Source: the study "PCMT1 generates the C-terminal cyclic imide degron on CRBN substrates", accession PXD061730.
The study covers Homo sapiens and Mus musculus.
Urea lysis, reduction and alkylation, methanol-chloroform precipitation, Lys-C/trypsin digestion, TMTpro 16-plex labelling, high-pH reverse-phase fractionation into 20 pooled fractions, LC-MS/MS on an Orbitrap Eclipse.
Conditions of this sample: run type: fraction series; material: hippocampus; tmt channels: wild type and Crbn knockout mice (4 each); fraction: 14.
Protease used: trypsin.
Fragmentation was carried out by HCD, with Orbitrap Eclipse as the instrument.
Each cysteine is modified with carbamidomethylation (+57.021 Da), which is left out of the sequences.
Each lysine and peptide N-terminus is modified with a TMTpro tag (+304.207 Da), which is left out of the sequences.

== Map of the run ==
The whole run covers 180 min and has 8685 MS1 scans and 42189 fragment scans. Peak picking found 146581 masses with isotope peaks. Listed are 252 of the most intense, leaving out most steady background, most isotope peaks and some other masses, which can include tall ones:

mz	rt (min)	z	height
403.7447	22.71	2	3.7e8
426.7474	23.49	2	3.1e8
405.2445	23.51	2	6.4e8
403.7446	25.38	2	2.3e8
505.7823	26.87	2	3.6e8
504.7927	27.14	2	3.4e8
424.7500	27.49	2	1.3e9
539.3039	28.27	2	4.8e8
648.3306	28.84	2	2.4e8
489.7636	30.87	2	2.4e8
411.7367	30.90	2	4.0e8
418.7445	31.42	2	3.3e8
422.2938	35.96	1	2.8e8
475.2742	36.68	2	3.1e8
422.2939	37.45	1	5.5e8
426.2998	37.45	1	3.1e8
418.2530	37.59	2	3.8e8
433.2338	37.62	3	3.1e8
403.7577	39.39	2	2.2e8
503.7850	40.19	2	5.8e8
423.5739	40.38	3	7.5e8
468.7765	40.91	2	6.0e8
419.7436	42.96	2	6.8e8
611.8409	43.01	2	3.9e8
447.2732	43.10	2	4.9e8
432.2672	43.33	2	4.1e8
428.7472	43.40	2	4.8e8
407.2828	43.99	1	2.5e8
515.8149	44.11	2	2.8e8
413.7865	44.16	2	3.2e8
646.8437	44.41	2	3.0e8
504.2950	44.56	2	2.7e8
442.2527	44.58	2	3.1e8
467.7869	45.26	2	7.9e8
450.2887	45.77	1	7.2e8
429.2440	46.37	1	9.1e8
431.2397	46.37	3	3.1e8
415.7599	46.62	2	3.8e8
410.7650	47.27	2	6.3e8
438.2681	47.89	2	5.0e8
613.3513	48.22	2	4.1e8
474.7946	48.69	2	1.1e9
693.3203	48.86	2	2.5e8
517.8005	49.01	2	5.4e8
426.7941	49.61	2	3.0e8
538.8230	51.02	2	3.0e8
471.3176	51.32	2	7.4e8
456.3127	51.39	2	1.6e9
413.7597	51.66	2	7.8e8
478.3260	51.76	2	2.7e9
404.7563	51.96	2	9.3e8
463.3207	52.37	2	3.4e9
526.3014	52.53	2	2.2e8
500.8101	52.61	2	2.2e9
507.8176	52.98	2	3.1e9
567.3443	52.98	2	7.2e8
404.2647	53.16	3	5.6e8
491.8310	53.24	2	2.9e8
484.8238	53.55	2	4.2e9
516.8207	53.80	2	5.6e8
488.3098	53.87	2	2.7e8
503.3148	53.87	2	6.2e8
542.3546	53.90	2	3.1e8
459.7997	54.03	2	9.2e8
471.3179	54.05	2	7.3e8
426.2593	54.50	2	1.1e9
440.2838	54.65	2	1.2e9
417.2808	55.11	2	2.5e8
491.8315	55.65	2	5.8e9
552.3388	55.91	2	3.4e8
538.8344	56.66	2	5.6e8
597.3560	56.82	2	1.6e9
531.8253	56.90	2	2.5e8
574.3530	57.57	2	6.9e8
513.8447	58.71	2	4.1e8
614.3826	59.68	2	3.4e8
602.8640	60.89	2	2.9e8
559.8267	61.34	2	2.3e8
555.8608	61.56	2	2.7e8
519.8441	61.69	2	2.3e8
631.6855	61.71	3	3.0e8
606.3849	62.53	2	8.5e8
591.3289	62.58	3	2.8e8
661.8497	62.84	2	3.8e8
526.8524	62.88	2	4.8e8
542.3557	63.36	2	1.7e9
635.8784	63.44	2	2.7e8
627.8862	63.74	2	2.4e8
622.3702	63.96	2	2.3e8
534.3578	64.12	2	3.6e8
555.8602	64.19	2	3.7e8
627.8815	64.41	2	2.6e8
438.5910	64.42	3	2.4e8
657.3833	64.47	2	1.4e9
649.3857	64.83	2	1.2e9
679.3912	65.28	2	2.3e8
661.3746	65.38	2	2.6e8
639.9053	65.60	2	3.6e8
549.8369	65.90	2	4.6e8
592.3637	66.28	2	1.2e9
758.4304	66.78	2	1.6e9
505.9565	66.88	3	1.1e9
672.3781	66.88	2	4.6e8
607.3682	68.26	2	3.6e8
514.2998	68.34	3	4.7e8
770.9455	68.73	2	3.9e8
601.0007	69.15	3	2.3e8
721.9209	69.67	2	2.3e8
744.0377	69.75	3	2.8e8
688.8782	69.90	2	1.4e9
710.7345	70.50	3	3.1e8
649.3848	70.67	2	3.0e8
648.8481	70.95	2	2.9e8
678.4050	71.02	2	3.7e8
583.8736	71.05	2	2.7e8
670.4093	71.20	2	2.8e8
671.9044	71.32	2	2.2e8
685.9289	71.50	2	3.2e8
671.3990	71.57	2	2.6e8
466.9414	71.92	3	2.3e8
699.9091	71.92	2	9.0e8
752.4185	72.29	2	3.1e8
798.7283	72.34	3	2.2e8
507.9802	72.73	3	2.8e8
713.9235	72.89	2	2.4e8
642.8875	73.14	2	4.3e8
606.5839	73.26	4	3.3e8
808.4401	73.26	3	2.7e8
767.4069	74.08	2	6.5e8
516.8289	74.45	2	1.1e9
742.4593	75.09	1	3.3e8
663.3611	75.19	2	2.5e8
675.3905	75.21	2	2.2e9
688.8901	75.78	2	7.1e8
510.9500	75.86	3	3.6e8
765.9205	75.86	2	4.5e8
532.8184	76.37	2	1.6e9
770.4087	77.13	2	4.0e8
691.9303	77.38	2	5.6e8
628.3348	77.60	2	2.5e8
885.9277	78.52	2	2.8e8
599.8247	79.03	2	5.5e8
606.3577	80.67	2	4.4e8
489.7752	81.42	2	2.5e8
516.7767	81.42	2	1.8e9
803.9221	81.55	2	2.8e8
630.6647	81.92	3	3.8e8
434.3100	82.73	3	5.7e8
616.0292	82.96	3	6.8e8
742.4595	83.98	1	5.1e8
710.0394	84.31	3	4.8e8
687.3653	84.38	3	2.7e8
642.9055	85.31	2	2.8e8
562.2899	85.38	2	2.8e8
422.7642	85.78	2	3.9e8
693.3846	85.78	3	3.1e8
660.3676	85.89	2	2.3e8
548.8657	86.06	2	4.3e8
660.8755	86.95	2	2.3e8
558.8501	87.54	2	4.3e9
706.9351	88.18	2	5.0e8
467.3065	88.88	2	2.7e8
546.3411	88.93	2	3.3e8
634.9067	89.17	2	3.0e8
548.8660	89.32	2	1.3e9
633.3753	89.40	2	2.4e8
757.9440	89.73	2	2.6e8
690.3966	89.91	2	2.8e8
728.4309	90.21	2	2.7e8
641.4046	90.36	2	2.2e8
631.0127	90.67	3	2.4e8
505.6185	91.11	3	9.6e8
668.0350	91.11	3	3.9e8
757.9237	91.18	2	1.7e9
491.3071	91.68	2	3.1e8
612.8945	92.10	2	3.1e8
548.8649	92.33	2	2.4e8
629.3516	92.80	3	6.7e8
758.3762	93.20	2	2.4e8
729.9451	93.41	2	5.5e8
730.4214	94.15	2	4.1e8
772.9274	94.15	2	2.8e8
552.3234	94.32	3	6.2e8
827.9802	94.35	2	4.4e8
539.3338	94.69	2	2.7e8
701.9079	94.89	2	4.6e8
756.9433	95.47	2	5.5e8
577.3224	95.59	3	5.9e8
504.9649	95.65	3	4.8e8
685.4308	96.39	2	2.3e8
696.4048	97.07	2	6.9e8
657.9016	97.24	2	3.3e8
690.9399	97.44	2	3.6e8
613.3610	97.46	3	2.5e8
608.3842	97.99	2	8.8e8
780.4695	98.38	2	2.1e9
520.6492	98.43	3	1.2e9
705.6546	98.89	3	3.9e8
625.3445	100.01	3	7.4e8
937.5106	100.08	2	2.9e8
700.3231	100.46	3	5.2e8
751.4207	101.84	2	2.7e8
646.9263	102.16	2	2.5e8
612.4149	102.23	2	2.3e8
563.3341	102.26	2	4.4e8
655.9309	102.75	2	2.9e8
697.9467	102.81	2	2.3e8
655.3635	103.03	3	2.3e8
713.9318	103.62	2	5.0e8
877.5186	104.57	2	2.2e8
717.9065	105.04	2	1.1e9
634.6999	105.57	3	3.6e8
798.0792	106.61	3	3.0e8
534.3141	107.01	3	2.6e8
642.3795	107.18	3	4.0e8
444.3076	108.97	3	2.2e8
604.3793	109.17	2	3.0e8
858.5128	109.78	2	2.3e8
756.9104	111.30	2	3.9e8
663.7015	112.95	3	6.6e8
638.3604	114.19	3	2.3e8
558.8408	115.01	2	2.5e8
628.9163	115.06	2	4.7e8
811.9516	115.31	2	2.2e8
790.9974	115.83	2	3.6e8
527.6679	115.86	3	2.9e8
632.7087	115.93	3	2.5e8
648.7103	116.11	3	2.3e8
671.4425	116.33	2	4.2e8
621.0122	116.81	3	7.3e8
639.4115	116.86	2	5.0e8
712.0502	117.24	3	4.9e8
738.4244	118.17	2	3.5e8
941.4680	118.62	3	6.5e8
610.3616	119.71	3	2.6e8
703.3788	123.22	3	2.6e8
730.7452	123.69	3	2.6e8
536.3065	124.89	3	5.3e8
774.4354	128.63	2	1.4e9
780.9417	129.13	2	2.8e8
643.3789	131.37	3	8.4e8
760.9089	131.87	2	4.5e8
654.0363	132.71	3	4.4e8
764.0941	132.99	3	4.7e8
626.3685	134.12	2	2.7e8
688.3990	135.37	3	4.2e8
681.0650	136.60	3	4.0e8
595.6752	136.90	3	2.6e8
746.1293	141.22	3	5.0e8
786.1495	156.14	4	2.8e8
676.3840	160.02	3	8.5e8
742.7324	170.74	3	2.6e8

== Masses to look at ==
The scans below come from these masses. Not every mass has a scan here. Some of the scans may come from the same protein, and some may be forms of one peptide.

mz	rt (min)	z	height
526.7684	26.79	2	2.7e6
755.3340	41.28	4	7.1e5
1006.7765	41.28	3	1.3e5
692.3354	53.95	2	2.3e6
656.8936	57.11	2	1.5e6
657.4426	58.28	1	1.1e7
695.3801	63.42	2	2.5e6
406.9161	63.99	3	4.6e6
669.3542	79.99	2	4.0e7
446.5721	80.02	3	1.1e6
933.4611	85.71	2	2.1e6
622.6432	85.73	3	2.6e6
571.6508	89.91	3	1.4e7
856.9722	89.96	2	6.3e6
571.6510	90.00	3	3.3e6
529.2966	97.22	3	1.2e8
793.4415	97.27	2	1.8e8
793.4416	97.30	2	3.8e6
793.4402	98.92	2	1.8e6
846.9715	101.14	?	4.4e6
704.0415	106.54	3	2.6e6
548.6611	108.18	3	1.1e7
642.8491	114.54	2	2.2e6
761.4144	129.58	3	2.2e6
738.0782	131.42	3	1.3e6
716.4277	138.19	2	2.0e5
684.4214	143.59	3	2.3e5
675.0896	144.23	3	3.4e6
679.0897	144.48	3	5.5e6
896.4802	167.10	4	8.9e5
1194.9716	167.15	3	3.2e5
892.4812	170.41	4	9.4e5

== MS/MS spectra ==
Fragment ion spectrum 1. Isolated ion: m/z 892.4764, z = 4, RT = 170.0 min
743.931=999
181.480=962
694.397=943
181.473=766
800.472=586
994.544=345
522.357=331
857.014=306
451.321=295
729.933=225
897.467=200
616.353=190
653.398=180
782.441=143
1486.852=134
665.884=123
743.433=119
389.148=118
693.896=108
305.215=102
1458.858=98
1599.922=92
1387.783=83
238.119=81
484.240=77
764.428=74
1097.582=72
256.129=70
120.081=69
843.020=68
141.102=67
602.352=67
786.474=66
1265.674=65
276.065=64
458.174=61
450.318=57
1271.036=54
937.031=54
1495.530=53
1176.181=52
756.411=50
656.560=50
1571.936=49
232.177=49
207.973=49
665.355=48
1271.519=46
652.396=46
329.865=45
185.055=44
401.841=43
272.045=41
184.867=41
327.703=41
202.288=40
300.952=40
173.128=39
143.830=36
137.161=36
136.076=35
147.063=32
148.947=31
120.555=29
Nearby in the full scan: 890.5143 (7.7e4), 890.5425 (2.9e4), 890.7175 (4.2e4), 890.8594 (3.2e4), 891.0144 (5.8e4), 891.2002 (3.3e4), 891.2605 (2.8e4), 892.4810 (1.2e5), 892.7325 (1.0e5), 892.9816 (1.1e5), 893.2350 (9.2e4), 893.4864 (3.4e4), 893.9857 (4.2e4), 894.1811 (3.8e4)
Possible peptides:
1) LGRPSLSSEVGVIICDISNPASLDEMAK (prob. 0.90)
From: Saccharopine dehydrogenase-like oxidoreductase (Sccpdh, Q8R127)
Assignments:
  238.119 int(PAS-H2O)
  256.129 int(PAS)
  276.065 int(CD)
  305.215 whole tag
  389.148 int(ICD)
  451.321 y1
  484.240 int(PASLD)
  522.357 y2
  616.353 b9++
  653.398 y3
  665.884 b10++
  694.397 b11++
  743.931 b12++
  764.428 y4-H2O
  782.441 y4
  800.472 b13++
  857.014 b14++
  897.467 y5
  937.031 b15++
  994.544 b16++
  1097.582 y7
  1265.674 y9
  1387.783 b11
  1458.858 a12
  1486.852 b12

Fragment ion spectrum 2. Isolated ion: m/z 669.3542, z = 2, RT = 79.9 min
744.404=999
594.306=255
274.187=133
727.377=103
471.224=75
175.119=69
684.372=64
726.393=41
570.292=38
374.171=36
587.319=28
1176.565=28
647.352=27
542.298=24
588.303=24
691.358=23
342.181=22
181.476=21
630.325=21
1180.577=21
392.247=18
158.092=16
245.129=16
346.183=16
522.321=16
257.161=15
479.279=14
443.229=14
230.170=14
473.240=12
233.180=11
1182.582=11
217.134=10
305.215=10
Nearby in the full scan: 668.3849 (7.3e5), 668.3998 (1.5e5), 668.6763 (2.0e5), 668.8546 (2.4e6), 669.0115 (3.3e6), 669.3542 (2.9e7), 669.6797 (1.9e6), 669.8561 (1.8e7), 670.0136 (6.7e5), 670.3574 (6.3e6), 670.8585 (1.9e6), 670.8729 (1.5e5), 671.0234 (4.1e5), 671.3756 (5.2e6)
Possible peptides:
1) SSDPPFEVR (prob. 0.99)
From: Pyruvate dehydrogenase E1 component subunit alpha, somatic form, mitochondrial (Pdha1, P35486)
Assignments:
  158.092 y1-NH3
  175.119 y1
  217.134 int(PF-CO)
  245.129 int(PF)
  257.161 y2-NH3
  274.187 y2
  305.215 whole tag
  342.181 int(PPF)
  374.171 int(PFE)
  392.247 b1
  471.224 int(PPFE)
  473.240 int(PFEV)
  479.279 b2
  570.292 int(PPFEV)
  594.306 b3
  630.325 y5-NH3
  647.352 y5
  691.358 b4
  726.393 y6-H2O
  727.377 y6-NH3
  744.404 y6

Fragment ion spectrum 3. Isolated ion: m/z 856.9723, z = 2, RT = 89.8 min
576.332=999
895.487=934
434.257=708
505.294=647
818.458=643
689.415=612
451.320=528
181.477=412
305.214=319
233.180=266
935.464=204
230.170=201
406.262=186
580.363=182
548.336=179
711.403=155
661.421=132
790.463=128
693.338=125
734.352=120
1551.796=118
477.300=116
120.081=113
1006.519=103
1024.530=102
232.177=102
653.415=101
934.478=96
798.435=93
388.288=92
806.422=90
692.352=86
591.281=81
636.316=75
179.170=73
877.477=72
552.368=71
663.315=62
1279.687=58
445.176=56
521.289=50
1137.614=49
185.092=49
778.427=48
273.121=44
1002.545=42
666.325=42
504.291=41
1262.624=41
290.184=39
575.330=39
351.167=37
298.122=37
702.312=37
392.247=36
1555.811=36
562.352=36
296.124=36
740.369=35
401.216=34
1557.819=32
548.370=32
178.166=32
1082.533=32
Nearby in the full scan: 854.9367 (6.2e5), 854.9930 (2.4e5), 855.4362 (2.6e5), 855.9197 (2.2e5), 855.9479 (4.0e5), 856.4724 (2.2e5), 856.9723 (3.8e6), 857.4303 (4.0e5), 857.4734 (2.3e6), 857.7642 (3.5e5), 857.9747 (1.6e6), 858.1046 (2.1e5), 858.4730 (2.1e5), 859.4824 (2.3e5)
Possible peptides:
1) EAALEPSMEK (prob. 0.99)
From: Growth hormone-inducible transmembrane protein (Ghitm, Q91VC9)
Assignments:
  185.092 int(PS)
  305.214 whole tag
  406.262 a1
  434.257 b1
  445.176 int(EPSM)
  451.320 y1
  477.300 a2
  505.294 b2
  548.336 a3
  562.352 y2-H2O
  576.332 b3
  580.363 y2
  661.421 a4
  689.415 b4
  711.403 y3
  790.463 a5
  798.435 y4
  818.458 b5
  877.477 y5-H2O
  895.487 y5
  1002.545 b7
  1006.519 y6-H2O
  1024.530 y6
  1137.614 y7
  1262.624 b9
  1279.687 y9

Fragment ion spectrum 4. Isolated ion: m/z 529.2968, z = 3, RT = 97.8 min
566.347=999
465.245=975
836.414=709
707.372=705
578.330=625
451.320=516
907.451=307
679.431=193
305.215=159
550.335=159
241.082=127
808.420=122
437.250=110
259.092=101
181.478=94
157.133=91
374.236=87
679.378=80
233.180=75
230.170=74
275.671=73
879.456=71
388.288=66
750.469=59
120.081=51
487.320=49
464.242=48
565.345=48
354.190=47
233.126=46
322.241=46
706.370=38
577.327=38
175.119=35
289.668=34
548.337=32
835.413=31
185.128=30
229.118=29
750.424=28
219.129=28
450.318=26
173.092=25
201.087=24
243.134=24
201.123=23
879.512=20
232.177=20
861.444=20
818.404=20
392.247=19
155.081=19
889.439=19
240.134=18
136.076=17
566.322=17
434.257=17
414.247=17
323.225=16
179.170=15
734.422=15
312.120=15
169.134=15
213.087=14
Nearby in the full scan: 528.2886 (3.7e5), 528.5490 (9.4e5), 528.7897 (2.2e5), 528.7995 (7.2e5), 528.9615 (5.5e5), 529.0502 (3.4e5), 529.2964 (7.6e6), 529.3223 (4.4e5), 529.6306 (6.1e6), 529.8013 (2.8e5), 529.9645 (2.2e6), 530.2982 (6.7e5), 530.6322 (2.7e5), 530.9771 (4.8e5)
Possible peptides:
1) CIEEAIDK (prob. 0.99)
From: Glutamine synthetase (Glul, P15105)
Assignments:
  157.133 int(AI-CO)
  173.092 int(EA-CO)
  185.128 int(AI)
  201.087 int(EA)
  201.123 int(ID-CO)
  229.118 int(ID)
  241.082 int(EE-H2O)
  243.134 int(IE)
  259.092 int(EE)
  305.215 whole tag
  437.250 a1
  451.320 y1
  465.245 b1
  548.337 y2-H2O
  550.335 a2
  566.347 y2
  578.330 b2
  679.378 a3
  679.431 y3
  707.372 b3
  750.469 y4
  808.420 a4
  818.404 b4-H2O
  836.414 b4
  879.456 a5
  879.512 y5
  889.439 b5-H2O
  907.451 b5

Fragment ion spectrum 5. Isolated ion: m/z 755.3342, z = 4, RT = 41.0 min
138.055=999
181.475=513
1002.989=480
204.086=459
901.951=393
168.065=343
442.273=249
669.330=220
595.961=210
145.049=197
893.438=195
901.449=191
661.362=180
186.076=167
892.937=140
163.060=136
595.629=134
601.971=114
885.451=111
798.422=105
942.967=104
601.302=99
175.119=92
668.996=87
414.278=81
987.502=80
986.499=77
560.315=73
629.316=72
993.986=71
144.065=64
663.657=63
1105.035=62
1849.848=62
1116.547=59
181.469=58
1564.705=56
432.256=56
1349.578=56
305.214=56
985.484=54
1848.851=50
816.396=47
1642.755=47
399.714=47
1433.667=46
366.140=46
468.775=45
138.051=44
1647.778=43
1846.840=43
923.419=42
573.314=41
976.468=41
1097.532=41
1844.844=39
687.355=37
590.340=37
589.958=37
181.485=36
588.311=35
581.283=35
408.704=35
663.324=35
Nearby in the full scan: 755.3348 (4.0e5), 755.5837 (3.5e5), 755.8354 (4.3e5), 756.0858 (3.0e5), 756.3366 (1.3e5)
Possible peptides:
1) HMN[Glycan:HexNAc2Hex5]ETSHTQGSLR (prob. 0.90)
From: BDNF/NT-3 growth factors receptor (Ntrk2, P15209)
Assignments:
  138.055 ox HexNAc fragment
  144.065 ox HexNAc fragment
  168.065 ox HexNAc-2H2O
  175.119 y1
  186.076 ox HexNAc-H2O
  204.086 ox HexNAc
  305.214 whole tag
  366.140 ox HexHexNAc
  399.714 y7++
  408.704 b4++
  414.278 a1
  432.256 y4
  442.273 b1
  560.315 y5
  573.314 b2
  601.302 Y0+++
  661.362 y6
  668.996 Y1+++
  687.355 b3
  798.422 y7
  816.396 b4
  885.451 y8
  901.449 Y0++
  901.951 Y0++ 13C
  986.499 y9
  987.502 y9 13C
  1002.989 Y1++
  1097.532 y10-H2O

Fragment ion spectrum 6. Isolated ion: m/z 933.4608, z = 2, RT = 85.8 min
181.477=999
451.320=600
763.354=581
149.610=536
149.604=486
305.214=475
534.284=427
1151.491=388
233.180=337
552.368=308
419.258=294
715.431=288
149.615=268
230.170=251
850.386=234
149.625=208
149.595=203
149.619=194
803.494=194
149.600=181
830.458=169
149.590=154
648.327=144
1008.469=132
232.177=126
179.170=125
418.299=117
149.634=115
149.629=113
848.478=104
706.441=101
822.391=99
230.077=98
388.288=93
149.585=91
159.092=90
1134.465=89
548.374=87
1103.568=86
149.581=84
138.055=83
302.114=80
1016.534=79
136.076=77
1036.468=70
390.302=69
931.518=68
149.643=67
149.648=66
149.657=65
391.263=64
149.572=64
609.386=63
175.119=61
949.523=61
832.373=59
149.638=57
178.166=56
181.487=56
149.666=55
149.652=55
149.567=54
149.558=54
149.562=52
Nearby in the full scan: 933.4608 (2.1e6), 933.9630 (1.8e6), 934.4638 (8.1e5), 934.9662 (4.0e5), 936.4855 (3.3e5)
Possible peptides:
1) NDNDSWDYTK (prob. 0.99)
From: Heterogeneous nuclear ribonucleoprotein L-like (Hnrnpll, Q921F4)
Assignments:
  136.076 immonium Y
  159.092 immonium W
  305.214 whole tag
  391.263 a1
  419.258 b1
  451.320 y1
  534.284 b2
  552.368 y2
  648.327 b3
  715.431 y3
  763.354 b4
  822.391 a5
  830.458 y4
  832.373 b5-H2O
  850.386 b5
  1008.469 a6
  1016.534 y5
  1036.468 b6
  1103.568 y6
  1134.465 b7-NH3
  1151.491 b7

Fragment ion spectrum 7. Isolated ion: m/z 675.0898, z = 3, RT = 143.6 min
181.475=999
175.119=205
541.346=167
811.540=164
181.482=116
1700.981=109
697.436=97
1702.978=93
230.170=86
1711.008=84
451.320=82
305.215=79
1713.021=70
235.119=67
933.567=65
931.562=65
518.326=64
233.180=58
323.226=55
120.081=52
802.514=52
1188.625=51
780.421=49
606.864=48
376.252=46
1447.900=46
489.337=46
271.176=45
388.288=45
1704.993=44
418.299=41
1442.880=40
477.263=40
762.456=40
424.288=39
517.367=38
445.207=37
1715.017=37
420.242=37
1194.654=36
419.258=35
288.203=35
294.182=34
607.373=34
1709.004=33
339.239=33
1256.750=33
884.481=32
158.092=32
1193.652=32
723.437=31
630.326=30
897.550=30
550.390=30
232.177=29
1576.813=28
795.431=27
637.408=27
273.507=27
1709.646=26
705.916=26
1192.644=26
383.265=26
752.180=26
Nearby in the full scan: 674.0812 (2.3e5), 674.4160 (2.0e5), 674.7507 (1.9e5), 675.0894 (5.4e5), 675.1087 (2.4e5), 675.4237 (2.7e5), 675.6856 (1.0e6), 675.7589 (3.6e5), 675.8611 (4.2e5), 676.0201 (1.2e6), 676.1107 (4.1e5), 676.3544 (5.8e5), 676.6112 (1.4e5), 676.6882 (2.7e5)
Possible peptides:
1) DGIW[Trp->Kynurenin]KPTLVILR (prob. 0.90)
From: Actin-related protein 2/3 complex subunit 1A (Arpc1a, Q9R0Q6)
Assignments:
  158.092 y1-NH3
  175.119 y1
  271.176 y2-NH3
  288.203 y2
  305.215 whole tag
  420.242 b1
  477.263 b2
  606.864 b5++
  705.916 b7++
  762.456 b8++
  780.421 b4
  802.514 y11++
  811.540 y7

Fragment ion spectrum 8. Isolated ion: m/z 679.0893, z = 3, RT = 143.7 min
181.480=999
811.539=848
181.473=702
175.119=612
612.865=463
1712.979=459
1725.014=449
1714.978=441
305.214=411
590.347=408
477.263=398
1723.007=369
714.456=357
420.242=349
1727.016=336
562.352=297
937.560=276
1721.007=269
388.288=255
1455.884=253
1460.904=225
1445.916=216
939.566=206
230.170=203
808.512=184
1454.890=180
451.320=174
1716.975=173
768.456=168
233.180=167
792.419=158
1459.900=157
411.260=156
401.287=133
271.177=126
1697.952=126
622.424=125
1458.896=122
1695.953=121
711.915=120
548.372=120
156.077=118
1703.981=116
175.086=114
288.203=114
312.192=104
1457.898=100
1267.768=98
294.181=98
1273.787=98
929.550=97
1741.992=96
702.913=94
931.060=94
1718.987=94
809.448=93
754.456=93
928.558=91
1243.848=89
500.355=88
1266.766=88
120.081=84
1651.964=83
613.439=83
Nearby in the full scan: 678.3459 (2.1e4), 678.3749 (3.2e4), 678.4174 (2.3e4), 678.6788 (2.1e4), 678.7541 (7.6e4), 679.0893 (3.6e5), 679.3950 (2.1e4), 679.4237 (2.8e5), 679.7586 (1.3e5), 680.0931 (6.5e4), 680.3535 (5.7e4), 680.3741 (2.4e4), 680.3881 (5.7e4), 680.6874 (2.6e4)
Against scan 7, the neutral mass is about 12.00 Da heavier. Shared peaks include that scan's b1, b2, y1, y2 and y7. Moved by the same mass, divided by the ion's charge: scan 7's b4 to 792.419, b5++ to 612.865, b7++ to 711.915, b8++ to 768.456, y11++ to 808.512.
Possible peptides:
1) DGIW[Oxidation]KPTLVILR (prob. 0.90)
From: Actin-related protein 2/3 complex subunit 1A (Arpc1a, Q9R0Q6)
Assignments:
  175.119 y1
  271.177 y2-NH3
  288.203 y2
  294.181 int(PTL-H2O)
  305.214 whole tag
  312.192 int(PTL)
  401.287 y3
  411.260 int(PTLV)
  420.242 b1
  477.263 b2
  500.355 y4
  562.352 a3
  590.347 b3
  612.865 b5++
  613.439 y5
  622.424 y8++
  702.913 b7-H2O++
  711.915 b7++
  714.456 y9-H2O++
  768.456 b8++
  792.419 b4
  808.512 y11++
  811.539 y7
  1243.848 y8
  1445.916 y9

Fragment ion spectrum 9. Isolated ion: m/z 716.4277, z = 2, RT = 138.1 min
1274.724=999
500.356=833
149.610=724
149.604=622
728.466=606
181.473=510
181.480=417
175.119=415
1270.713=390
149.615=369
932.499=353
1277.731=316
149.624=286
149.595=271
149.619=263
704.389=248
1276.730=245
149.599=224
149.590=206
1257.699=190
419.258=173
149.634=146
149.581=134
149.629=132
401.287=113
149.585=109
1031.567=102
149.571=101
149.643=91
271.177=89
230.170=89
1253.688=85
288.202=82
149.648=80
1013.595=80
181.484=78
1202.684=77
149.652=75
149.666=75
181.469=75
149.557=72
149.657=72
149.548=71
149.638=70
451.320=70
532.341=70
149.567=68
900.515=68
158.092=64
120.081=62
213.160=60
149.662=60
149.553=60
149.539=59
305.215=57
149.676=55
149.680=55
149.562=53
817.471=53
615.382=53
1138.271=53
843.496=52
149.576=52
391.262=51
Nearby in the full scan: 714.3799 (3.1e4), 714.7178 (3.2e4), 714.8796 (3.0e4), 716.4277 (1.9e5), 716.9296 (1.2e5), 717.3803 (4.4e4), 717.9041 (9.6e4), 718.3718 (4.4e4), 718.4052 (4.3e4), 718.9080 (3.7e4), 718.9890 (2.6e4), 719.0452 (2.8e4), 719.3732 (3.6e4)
Possible peptides:
1) NLGDLDVLLR (prob. 0.99)
From: PEX5-related protein (PEX5L, Q8IYB4, Homo sapiens)
Assignments:
  158.092 y1-NH3
  175.119 y1
  271.177 y2-NH3
  288.202 y2
  305.215 whole tag
  391.262 a1
  401.287 y3
  419.258 b1
  500.356 y4
  532.341 b2
  615.382 y5
  704.389 b4
  728.466 y6
  817.471 b5
  843.496 y7
  900.515 y8
  932.499 b6
  1013.595 y9
  1031.567 b7

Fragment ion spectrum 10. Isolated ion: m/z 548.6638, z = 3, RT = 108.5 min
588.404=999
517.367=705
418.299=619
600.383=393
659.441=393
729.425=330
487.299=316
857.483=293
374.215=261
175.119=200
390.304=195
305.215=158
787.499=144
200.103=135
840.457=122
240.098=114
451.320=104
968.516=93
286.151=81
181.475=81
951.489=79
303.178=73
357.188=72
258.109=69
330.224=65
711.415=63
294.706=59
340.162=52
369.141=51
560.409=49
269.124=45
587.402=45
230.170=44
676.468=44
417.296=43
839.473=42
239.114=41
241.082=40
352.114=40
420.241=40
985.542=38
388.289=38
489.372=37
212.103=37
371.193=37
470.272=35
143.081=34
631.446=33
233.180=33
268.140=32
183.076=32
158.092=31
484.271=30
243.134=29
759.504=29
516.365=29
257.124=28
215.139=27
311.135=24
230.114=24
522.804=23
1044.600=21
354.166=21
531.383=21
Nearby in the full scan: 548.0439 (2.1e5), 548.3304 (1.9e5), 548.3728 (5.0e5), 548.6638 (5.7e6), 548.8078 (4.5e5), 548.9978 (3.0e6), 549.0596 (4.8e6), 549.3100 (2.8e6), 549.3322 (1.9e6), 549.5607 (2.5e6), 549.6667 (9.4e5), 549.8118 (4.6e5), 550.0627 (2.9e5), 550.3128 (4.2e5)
Possible peptides:
1) IVAAQQELLAQR (prob. 0.99)
From: IQ motif and Sec7 domain 1 (Iqsec1, A0A1D5RM83)
Assignments:
  143.081 int(AA)
  158.092 y1-NH3
  175.119 y1
  200.103 int(AQ)
  215.139 int(EL-CO)
  230.114 int(QE-CO)
  240.098 int(QE-H2O)
  243.134 int(EL)
  257.124 int(QQ)
  258.109 int(QE)
  286.151 y2-NH3
  303.178 y2
  305.215 whole tag
  357.188 y3-NH3
  371.193 int(QEL)
  374.215 y3
  390.304 a1
  418.299 b1
  420.241 y7-H2O++
  470.272 y4-NH3
  484.271 y8-H2O++
  487.299 y4
  489.372 a2
  517.367 b2
  560.409 a3
  588.404 b3
  600.383 y5
  631.446 a4
  659.441 b4
  711.415 y6-H2O
  729.425 y6
  759.504 a5
  787.499 b5
  839.473 y7-H2O
  840.457 y7-NH3
  857.483 y7
  968.516 y8-NH3
  985.542 y8
  1044.600 b7

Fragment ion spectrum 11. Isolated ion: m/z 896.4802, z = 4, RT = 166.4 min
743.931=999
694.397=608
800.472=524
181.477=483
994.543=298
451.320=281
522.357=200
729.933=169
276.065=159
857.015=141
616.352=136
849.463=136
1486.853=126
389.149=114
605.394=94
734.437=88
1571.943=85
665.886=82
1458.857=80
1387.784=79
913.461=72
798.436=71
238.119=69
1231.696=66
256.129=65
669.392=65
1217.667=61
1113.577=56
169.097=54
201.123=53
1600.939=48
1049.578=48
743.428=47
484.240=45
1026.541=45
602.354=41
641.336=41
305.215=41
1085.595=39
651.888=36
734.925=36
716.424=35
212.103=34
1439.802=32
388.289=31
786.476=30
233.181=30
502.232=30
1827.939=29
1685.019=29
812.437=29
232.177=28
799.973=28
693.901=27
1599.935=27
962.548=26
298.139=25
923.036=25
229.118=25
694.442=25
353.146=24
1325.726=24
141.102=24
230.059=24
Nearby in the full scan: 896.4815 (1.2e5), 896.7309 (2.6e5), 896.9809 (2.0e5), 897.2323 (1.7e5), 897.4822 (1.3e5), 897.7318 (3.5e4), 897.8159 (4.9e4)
Against scan 1, the neutral mass is about 16.02 Da heavier. Recurring here: scan 1's b11++, b12, b12++, b13++, b14++, b16++, y1 and y2. Shifted by that mass: that scan's y5 to 913.461, y7 to 1113.577.
Possible peptides:
1) LGRPSLSSEVGVIICDISNPASLDEM[Oxidation]AK (prob. 0.99)
From: Saccharopine dehydrogenase-like oxidoreductase (Sccpdh, Q8R127)
Assignments:
  141.102 int(PA-CO)
  169.097 int(PA)
  201.123 int(SL)
  212.103 int(NP)
  229.118 int(EV)
  238.119 int(PAS-H2O)
  256.129 int(PAS)
  276.065 int(CD)
  305.215 whole tag
  389.149 int(ICD)
  451.320 y1
  484.240 int(PASLD)
  502.232 int(IICD)
  522.357 y2
  605.394 y3-CH4SO
  616.352 b9++
  641.336 y9++
  665.886 b10++
  669.392 y3
  694.397 b11++
  734.437 y4-CH4SO
  734.925 b12-H2O++
  743.931 b12++
  798.436 y4
  800.472 b13++
  849.463 y5-CH4SO
  857.015 b14++
  913.461 y5
  962.548 y6-CH4SO
  994.543 b16++
  1026.541 y6
  1049.578 y7-CH4SO
  1085.595 b18-H2O++
  1113.577 y7
  1217.667 y9-CH4SO
  1231.696 b9
  1387.784 b11
  1458.857 a12
  1486.853 b12
  1571.943 a13
  1599.935 b13
  1600.939 b13 13C

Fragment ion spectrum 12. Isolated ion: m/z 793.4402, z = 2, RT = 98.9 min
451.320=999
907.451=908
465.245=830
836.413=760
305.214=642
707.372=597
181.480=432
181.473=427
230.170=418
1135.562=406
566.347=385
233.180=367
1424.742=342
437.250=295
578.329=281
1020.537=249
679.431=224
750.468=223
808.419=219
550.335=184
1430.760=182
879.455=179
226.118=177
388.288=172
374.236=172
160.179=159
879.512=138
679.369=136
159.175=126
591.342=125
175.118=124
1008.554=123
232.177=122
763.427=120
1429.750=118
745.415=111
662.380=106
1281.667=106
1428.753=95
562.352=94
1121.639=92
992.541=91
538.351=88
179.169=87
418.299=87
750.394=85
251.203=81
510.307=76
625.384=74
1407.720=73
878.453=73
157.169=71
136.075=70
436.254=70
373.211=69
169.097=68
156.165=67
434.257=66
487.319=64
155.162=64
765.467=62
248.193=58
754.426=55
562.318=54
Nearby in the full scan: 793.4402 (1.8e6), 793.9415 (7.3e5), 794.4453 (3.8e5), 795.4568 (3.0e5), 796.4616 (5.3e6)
Same neutral mass as scan 4, in a different charge state. Recurring here: that scan's b3, b4, b5, y1, y2, y3, y4 and y5.
Possible peptides:
1) CIEEAIDK (prob. 0.99)
From: Glutamine synthetase (Glul, P15105)
Assignments:
  305.214 whole tag
  437.250 a1
  451.320 y1
  465.245 b1
  550.335 a2
  566.347 y2
  578.329 b2
  679.431 y3
  707.372 b3
  750.468 y4
  808.419 a4
  836.413 b4
  879.455 a5
  879.512 y5
  907.451 b5
  992.541 a6
  1008.554 y6
  1020.537 b6
  1121.639 y7
  1135.562 b7

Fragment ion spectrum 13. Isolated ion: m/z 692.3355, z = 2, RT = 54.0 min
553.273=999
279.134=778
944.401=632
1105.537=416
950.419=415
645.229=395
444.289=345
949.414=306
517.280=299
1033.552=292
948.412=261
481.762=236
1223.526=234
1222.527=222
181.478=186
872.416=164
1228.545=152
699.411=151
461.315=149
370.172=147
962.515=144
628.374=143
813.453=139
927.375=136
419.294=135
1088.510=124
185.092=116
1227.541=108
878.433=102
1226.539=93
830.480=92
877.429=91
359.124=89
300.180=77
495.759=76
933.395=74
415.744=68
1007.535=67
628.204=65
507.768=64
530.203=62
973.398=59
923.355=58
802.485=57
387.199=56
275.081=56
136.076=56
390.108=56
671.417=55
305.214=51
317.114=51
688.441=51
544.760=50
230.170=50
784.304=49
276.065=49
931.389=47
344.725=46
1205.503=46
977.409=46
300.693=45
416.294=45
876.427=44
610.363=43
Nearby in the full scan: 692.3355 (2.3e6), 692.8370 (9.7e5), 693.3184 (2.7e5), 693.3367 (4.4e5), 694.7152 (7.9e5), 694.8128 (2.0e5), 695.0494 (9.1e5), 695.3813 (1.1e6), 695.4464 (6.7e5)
Possible peptides:
1) RPSANCDPY (prob. 0.90)
From: Glutamine synthetase (Glul, P15105)
Assignments:
  136.076 immonium Y
  279.134 y2
  305.214 whole tag
  370.172 int(PSAN)
  390.108 int(NCD)
  415.744 b5++
  461.315 b1
  495.759 b6++
  530.203 int(PSANC)
  544.760 b7-NH3++
  553.273 b7++
  628.374 b3-NH3
  645.229 int(PSANCD)
  699.411 b4-NH3
  802.485 a5
  813.453 b5-NH3
  830.480 b5
  923.355 y8
  1088.510 b7-NH3
  1105.537 b7

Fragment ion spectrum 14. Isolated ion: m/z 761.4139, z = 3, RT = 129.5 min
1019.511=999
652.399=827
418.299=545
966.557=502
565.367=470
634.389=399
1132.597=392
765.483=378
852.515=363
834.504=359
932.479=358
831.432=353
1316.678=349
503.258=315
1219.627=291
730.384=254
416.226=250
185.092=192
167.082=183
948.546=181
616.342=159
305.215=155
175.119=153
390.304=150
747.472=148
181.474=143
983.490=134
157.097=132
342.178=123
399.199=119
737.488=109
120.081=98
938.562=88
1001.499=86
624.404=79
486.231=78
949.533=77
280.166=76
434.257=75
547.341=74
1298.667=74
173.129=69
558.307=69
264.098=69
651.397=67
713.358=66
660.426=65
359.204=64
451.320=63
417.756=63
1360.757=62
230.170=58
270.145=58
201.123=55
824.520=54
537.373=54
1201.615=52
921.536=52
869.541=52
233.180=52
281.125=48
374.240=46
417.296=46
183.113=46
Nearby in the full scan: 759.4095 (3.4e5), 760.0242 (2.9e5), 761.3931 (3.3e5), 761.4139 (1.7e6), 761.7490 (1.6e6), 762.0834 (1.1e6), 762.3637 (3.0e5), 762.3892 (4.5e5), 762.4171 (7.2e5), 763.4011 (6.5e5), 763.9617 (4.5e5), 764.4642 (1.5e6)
Possible peptides:
1) LFSLSNPSLSTTNLSGPSR (prob. 0.99)
From: CREB-regulated transcription coactivator 3 (Crtc3, Q91X84)
Assignments:
  120.081 immonium F
  157.097 int(PS-CO)
  167.082 int(PS-H2O)
  173.129 int(SL-CO)
  175.119 y1
  183.113 int(SL-H2O)
  185.092 int(PS)
  201.123 int(SL)
  305.215 whole tag
  342.178 y3-NH3
  359.204 y3
  390.304 a1
  399.199 y4-NH3
  416.226 y4
  418.299 b1
  486.231 y5-NH3
  503.258 y5
  537.373 a2
  565.367 b2
  616.342 y6
  624.404 a3
  634.389 b3-H2O
  652.399 b3
  713.358 y7-NH3
  730.384 y7
  737.488 a4
  747.472 b4-H2O
  765.483 b4
  824.520 a5
  831.432 y8
  834.504 b5-H2O
  852.515 b5
  932.479 y9
  938.562 a6
  948.546 b6-H2O
  949.533 b6-NH3
  966.557 b6
  1001.499 y10-H2O
  1019.511 y10
  1132.597 y11
  1201.615 y12-H2O
  1219.627 y12
  1298.667 y13-H2O
  1316.678 y13

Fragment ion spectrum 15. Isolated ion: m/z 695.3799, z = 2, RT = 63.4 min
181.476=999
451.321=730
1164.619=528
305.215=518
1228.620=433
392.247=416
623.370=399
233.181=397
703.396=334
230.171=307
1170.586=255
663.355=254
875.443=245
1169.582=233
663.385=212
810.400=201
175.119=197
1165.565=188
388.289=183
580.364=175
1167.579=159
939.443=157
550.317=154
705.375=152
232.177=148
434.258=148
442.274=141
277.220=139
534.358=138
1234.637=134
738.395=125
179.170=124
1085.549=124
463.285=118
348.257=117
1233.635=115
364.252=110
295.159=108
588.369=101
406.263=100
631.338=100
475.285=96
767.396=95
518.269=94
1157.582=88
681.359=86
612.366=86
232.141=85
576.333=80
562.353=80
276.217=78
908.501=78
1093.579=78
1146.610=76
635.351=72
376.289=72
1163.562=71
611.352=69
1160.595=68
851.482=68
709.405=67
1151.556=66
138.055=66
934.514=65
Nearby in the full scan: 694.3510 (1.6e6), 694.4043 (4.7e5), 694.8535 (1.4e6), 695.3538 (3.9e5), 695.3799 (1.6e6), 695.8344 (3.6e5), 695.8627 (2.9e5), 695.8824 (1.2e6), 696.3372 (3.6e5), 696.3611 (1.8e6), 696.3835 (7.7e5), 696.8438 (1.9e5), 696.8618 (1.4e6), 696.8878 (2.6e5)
Possible peptides:
1) SASMEEK (prob. 0.99)
From: Regulator of nonsense transcripts 2 (Upf2, A2AT37)
Assignments:
  305.215 whole tag
  364.252 a1
  392.247 b1
  451.321 y1
  463.285 b2
  550.317 b3
  562.353 y2-H2O
  580.364 y2
  681.359 b4
  709.405 y3
  810.400 b5
  939.443 b6

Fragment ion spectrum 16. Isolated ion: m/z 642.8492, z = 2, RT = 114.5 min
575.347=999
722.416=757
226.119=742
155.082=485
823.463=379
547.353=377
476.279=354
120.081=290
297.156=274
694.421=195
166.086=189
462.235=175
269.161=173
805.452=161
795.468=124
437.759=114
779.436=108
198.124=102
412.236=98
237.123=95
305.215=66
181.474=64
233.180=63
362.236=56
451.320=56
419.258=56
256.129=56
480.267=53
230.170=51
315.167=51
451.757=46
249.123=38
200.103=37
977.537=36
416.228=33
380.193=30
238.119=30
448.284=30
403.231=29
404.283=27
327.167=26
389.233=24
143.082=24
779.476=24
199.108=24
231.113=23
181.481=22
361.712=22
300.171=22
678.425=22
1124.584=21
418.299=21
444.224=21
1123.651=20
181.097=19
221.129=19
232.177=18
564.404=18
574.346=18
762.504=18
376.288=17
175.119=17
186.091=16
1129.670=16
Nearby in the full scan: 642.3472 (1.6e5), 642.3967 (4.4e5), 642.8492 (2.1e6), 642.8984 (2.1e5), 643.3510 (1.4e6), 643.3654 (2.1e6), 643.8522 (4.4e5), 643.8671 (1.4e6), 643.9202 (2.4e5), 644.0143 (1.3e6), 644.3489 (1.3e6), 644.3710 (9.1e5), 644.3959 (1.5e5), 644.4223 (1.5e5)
Possible peptides:
1) GGGVFTPGAAF (prob. 0.99)
From: Saccharopine dehydrogenase-like oxidoreductase (Sccpdh, Q8R127)
Assignments:
  120.081 immonium F
  143.082 int(AA)
  155.082 int(PG)
  166.086 y1
  181.097 int(TP-H2O)
  199.108 int(TP)
  200.103 int(GAA)
  221.129 int(FT-CO)
  226.119 int(PGA)
  231.113 int(FT-H2O)
  237.123 y2
  238.119 int(TPG-H2O)
  249.123 int(FT)
  256.129 int(TPG)
  297.156 int(PGAA)
  305.215 whole tag
  327.167 int(TPGA)
  362.236 b1
  419.258 b2
  448.284 a3
  462.235 y5
  476.279 b3
  547.353 a4
  575.347 b4
  694.421 a5
  722.416 b5
  795.468 a6
  805.452 b6-H2O
  823.463 b6
  977.537 b8

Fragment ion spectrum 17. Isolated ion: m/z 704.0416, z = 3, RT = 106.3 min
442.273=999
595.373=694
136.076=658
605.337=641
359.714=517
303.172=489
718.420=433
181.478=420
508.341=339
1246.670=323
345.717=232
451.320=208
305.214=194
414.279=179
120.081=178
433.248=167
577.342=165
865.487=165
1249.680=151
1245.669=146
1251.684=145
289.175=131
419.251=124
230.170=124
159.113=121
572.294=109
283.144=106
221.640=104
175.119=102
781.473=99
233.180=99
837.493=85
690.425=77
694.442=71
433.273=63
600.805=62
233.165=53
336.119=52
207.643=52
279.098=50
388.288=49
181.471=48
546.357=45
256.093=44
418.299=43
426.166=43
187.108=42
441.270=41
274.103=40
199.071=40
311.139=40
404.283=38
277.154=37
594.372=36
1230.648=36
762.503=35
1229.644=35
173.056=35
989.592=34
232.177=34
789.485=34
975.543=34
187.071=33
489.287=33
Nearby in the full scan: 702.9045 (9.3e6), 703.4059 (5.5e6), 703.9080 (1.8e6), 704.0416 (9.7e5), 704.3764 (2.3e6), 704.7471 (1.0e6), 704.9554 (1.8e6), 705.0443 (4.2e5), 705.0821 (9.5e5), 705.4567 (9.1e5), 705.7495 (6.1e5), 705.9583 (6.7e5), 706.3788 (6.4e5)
Possible peptides:
1) HYLFYDGESVSGK (prob. 0.99)
From: Vacuolar protein sorting-associated protein 26A (Vps26a, P40336)
Assignments:
  120.081 immonium F
  136.076 immonium Y
  159.113 int(SV-CO)
  173.056 int(DG)
  187.071 int(GE)
  187.108 int(SV)
  221.640 b1++
  256.093 int(GES-H2O)
  274.103 int(GES)
  277.154 int(YL)
  279.098 int(YD)
  283.144 int(FY-CO)
  303.172 b2++
  305.214 whole tag
  311.139 int(FY)
  336.119 int(YDG)
  359.714 b3++
  414.279 a1
  426.166 int(FYD)
  433.248 b4++
  442.273 b1
  451.320 y1
  508.341 y2
  572.294 b6++
  577.342 a2
  595.373 y3
  600.805 b7++
  605.337 b2
  690.425 a3
  694.442 y4
  718.420 b3
  781.473 y5
  837.493 a4
  865.487 b4

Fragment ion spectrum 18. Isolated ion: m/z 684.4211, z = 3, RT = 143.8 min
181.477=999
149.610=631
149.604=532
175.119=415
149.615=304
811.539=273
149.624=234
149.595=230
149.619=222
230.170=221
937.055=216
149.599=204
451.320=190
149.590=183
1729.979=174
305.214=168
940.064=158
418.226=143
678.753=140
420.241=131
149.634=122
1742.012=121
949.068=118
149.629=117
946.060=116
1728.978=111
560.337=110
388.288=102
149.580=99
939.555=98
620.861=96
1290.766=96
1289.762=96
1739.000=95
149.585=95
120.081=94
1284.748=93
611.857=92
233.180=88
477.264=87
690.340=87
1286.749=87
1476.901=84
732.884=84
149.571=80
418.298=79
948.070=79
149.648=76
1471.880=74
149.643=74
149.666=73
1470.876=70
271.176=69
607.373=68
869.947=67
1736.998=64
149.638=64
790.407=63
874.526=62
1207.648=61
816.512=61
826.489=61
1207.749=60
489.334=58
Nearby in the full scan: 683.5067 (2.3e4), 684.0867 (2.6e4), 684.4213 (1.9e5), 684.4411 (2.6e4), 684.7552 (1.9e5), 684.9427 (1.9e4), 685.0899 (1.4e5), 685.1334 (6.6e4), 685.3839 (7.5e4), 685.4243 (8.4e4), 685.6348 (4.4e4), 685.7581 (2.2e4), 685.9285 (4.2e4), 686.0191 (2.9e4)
Possible peptides:
1) DGIW[Dioxidation]KPTLVILR (prob. 0.40)
From: Actin-related protein 2/3 complex subunit 1A (Arpc1a, Q9R0Q6), if the peptide is right
Assignments:
  175.119 y1
  271.176 y2-NH3
  305.214 whole tag
  420.241 b1
  477.264 b2
  611.857 b5-H2O++
  620.861 b5++
  790.407 b4-H2O
  811.539 y7
  816.512 y11++

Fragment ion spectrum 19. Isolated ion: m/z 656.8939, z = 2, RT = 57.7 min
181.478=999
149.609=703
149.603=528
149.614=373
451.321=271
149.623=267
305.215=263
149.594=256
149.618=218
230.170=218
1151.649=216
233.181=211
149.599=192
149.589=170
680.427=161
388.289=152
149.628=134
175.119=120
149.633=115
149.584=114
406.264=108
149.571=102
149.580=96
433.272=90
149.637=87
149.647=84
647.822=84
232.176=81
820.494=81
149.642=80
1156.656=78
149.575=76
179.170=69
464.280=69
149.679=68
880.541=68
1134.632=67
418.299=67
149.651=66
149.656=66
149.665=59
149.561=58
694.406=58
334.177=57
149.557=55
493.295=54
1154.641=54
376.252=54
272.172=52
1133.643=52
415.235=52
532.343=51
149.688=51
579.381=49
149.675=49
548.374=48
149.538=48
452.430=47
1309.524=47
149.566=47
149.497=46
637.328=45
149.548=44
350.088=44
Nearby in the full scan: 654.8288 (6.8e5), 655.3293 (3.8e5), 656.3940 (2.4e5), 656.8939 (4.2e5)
Possible peptides: none found

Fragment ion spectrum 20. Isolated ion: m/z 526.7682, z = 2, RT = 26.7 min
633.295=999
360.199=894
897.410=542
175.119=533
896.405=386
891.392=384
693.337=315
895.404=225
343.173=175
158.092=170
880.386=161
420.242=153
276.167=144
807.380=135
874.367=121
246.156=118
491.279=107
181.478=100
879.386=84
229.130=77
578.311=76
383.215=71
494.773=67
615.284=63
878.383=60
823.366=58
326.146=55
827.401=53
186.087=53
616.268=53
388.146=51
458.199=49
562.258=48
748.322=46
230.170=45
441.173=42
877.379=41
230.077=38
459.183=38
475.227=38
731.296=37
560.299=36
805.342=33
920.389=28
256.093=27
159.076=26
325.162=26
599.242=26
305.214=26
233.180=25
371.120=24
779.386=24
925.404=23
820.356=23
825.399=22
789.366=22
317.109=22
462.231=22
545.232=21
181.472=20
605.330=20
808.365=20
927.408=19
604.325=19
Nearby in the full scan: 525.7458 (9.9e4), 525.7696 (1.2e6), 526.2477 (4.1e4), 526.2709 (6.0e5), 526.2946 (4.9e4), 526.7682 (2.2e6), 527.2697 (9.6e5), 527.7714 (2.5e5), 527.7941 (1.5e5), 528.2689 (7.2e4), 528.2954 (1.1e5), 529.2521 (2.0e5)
Possible peptides:
1) DASDNAR (prob. 0.99)
From: BDNF/NT-3 growth factors receptor (Ntrk2, P15209) (or a close relative)
Assignments:
  158.092 y1-NH3
  159.076 int(AS)
  175.119 y1
  186.087 int(NA)
  229.130 y2-NH3
  230.077 int(DN)
  246.156 y2
  305.214 whole tag
  317.109 int(SDN)
  343.173 y3-NH3
  360.199 y3
  388.146 int(ASDN)
  420.242 b1
  458.199 y4-NH3
  475.227 y4
  491.279 b2
  545.232 y5-NH3
  560.299 b3-H2O
  562.258 y5
  578.311 b3
  615.284 y6-H2O
  616.268 y6-NH3
  633.295 y6
  693.337 b4
  779.386 a5
  789.366 b5-H2O
  807.380 b5

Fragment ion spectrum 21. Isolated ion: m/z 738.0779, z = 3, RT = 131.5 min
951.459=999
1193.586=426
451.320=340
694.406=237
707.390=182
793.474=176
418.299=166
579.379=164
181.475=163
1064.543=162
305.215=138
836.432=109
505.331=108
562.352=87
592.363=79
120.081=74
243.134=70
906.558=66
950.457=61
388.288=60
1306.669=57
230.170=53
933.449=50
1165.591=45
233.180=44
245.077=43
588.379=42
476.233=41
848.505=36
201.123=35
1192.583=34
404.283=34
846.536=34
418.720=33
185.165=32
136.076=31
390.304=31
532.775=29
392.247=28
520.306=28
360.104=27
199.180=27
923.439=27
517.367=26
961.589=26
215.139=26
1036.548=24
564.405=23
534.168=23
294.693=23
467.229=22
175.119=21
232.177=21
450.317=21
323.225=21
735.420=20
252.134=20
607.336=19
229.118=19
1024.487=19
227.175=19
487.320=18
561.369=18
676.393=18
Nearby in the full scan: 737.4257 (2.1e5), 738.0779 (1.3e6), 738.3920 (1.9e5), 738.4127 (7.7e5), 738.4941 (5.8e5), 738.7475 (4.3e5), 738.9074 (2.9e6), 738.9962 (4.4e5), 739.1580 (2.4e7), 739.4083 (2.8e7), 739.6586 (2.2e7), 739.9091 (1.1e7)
Possible peptides:
1) LSSDEDLEIIVDQK (prob. 0.99)
From: PEX5-related protein (PEX5L, Q8IYB4, Homo sapiens)
Assignments:
  199.180 int(II-CO)
  201.123 int(DL-CO)
  215.139 int(LE-CO)
  227.175 int(II)
  229.118 int(DL)
  243.134 int(LE)
  245.077 int(DE)
  305.215 whole tag
  360.104 int(DED)
  390.304 a1
  418.299 b1
  451.320 y1
  487.320 b2-H2O
  505.331 b2
  561.369 y2-H2O
  562.352 y2-NH3
  579.379 y2
  592.363 b3
  676.393 y3-H2O
  694.406 y3
  707.390 b4
  793.474 y4
  836.432 b5
  906.558 y5
  933.449 b6-H2O
  951.459 b6
  1036.548 a7
  1064.543 b7
  1165.591 a8
  1193.586 b8
  1306.669 b9

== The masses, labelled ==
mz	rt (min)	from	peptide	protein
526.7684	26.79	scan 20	DASDNAR	Ntrk2 (or a close relative)
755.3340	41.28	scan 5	HMN[Glycan:HexNAc2Hex5]ETSHTQGSLR	Ntrk2
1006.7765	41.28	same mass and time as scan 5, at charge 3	HMN[Glycan:HexNAc2Hex5]ETSHTQGSLR	Ntrk2
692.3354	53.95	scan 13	RPSANCDPY	Glul
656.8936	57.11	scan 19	unknown	-
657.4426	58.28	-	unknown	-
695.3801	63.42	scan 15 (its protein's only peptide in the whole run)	SASMEEK	Upf2 (rests on one peptide)
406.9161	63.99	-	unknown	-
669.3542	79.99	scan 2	SSDPPFEVR	Pdha1
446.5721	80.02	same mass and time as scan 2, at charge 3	SSDPPFEVR	Pdha1
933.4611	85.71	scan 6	NDNDSWDYTK	Hnrnpll
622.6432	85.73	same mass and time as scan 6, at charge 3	NDNDSWDYTK	Hnrnpll
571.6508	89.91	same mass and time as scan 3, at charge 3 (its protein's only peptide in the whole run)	EAALEPSMEK	Ghitm (rests on one peptide)
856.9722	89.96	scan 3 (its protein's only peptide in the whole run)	EAALEPSMEK	Ghitm (rests on one peptide)
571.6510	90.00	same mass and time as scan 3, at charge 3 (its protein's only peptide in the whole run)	EAALEPSMEK	Ghitm (rests on one peptide)
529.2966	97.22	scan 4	CIEEAIDK	Glul
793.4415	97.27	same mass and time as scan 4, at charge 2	CIEEAIDK	Glul
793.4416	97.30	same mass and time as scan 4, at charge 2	CIEEAIDK	Glul
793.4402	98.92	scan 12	CIEEAIDK	Glul
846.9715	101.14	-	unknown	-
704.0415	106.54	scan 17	HYLFYDGESVSGK	Vps26a
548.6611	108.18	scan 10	IVAAQQELLAQR	Iqsec1
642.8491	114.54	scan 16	GGGVFTPGAAF	Sccpdh
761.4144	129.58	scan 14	LFSLSNPSLSTTNLSGPSR	Crtc3
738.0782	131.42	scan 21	LSSDEDLEIIVDQK	PEX5L
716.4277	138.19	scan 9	NLGDLDVLLR	PEX5L
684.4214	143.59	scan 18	DGIW[Dioxidation]KPTLVILR (only a guess)	Arpc1a, if the peptide is right
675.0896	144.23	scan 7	DGIW[Trp->Kynurenin]KPTLVILR	Arpc1a
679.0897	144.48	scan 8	DGIW[Oxidation]KPTLVILR	Arpc1a
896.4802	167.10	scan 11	LGRPSLSSEVGVIICDISNPASLDEM[Oxidation]AK	Sccpdh
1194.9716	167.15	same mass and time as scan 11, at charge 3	LGRPSLSSEVGVIICDISNPASLDEM[Oxidation]AK	Sccpdh
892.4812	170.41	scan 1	LGRPSLSSEVGVIICDISNPASLDEMAK	Sccpdh

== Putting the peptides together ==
- Scans 1, 11 and 16: 2 peptides of Saccharopine dehydrogenase-like oxidoreductase (Sccpdh, Q8R127). These scans cover residues 63-90 and 395-405 of its 429 residues.
- Scans 4, 12 and 13: 2 peptides of Glutamine synthetase (Glul, P15105). These scans cover residues 269-276 and 341-349 of its 373 residues.
- Scans 5 and 20: 2 peptides of BDNF/NT-3 growth factors receptor (Ntrk2, P15209). These scans cover residues 239-251 and 575-581 of its 821 residues. 1 of the peptides could also come from a close relative.
- Scans 9 and 21: 2 peptides of PEX5-related protein (PEX5L, Q8IYB4, Homo sapiens). These scans cover residues 17-30 and 611-620 of its 626 residues.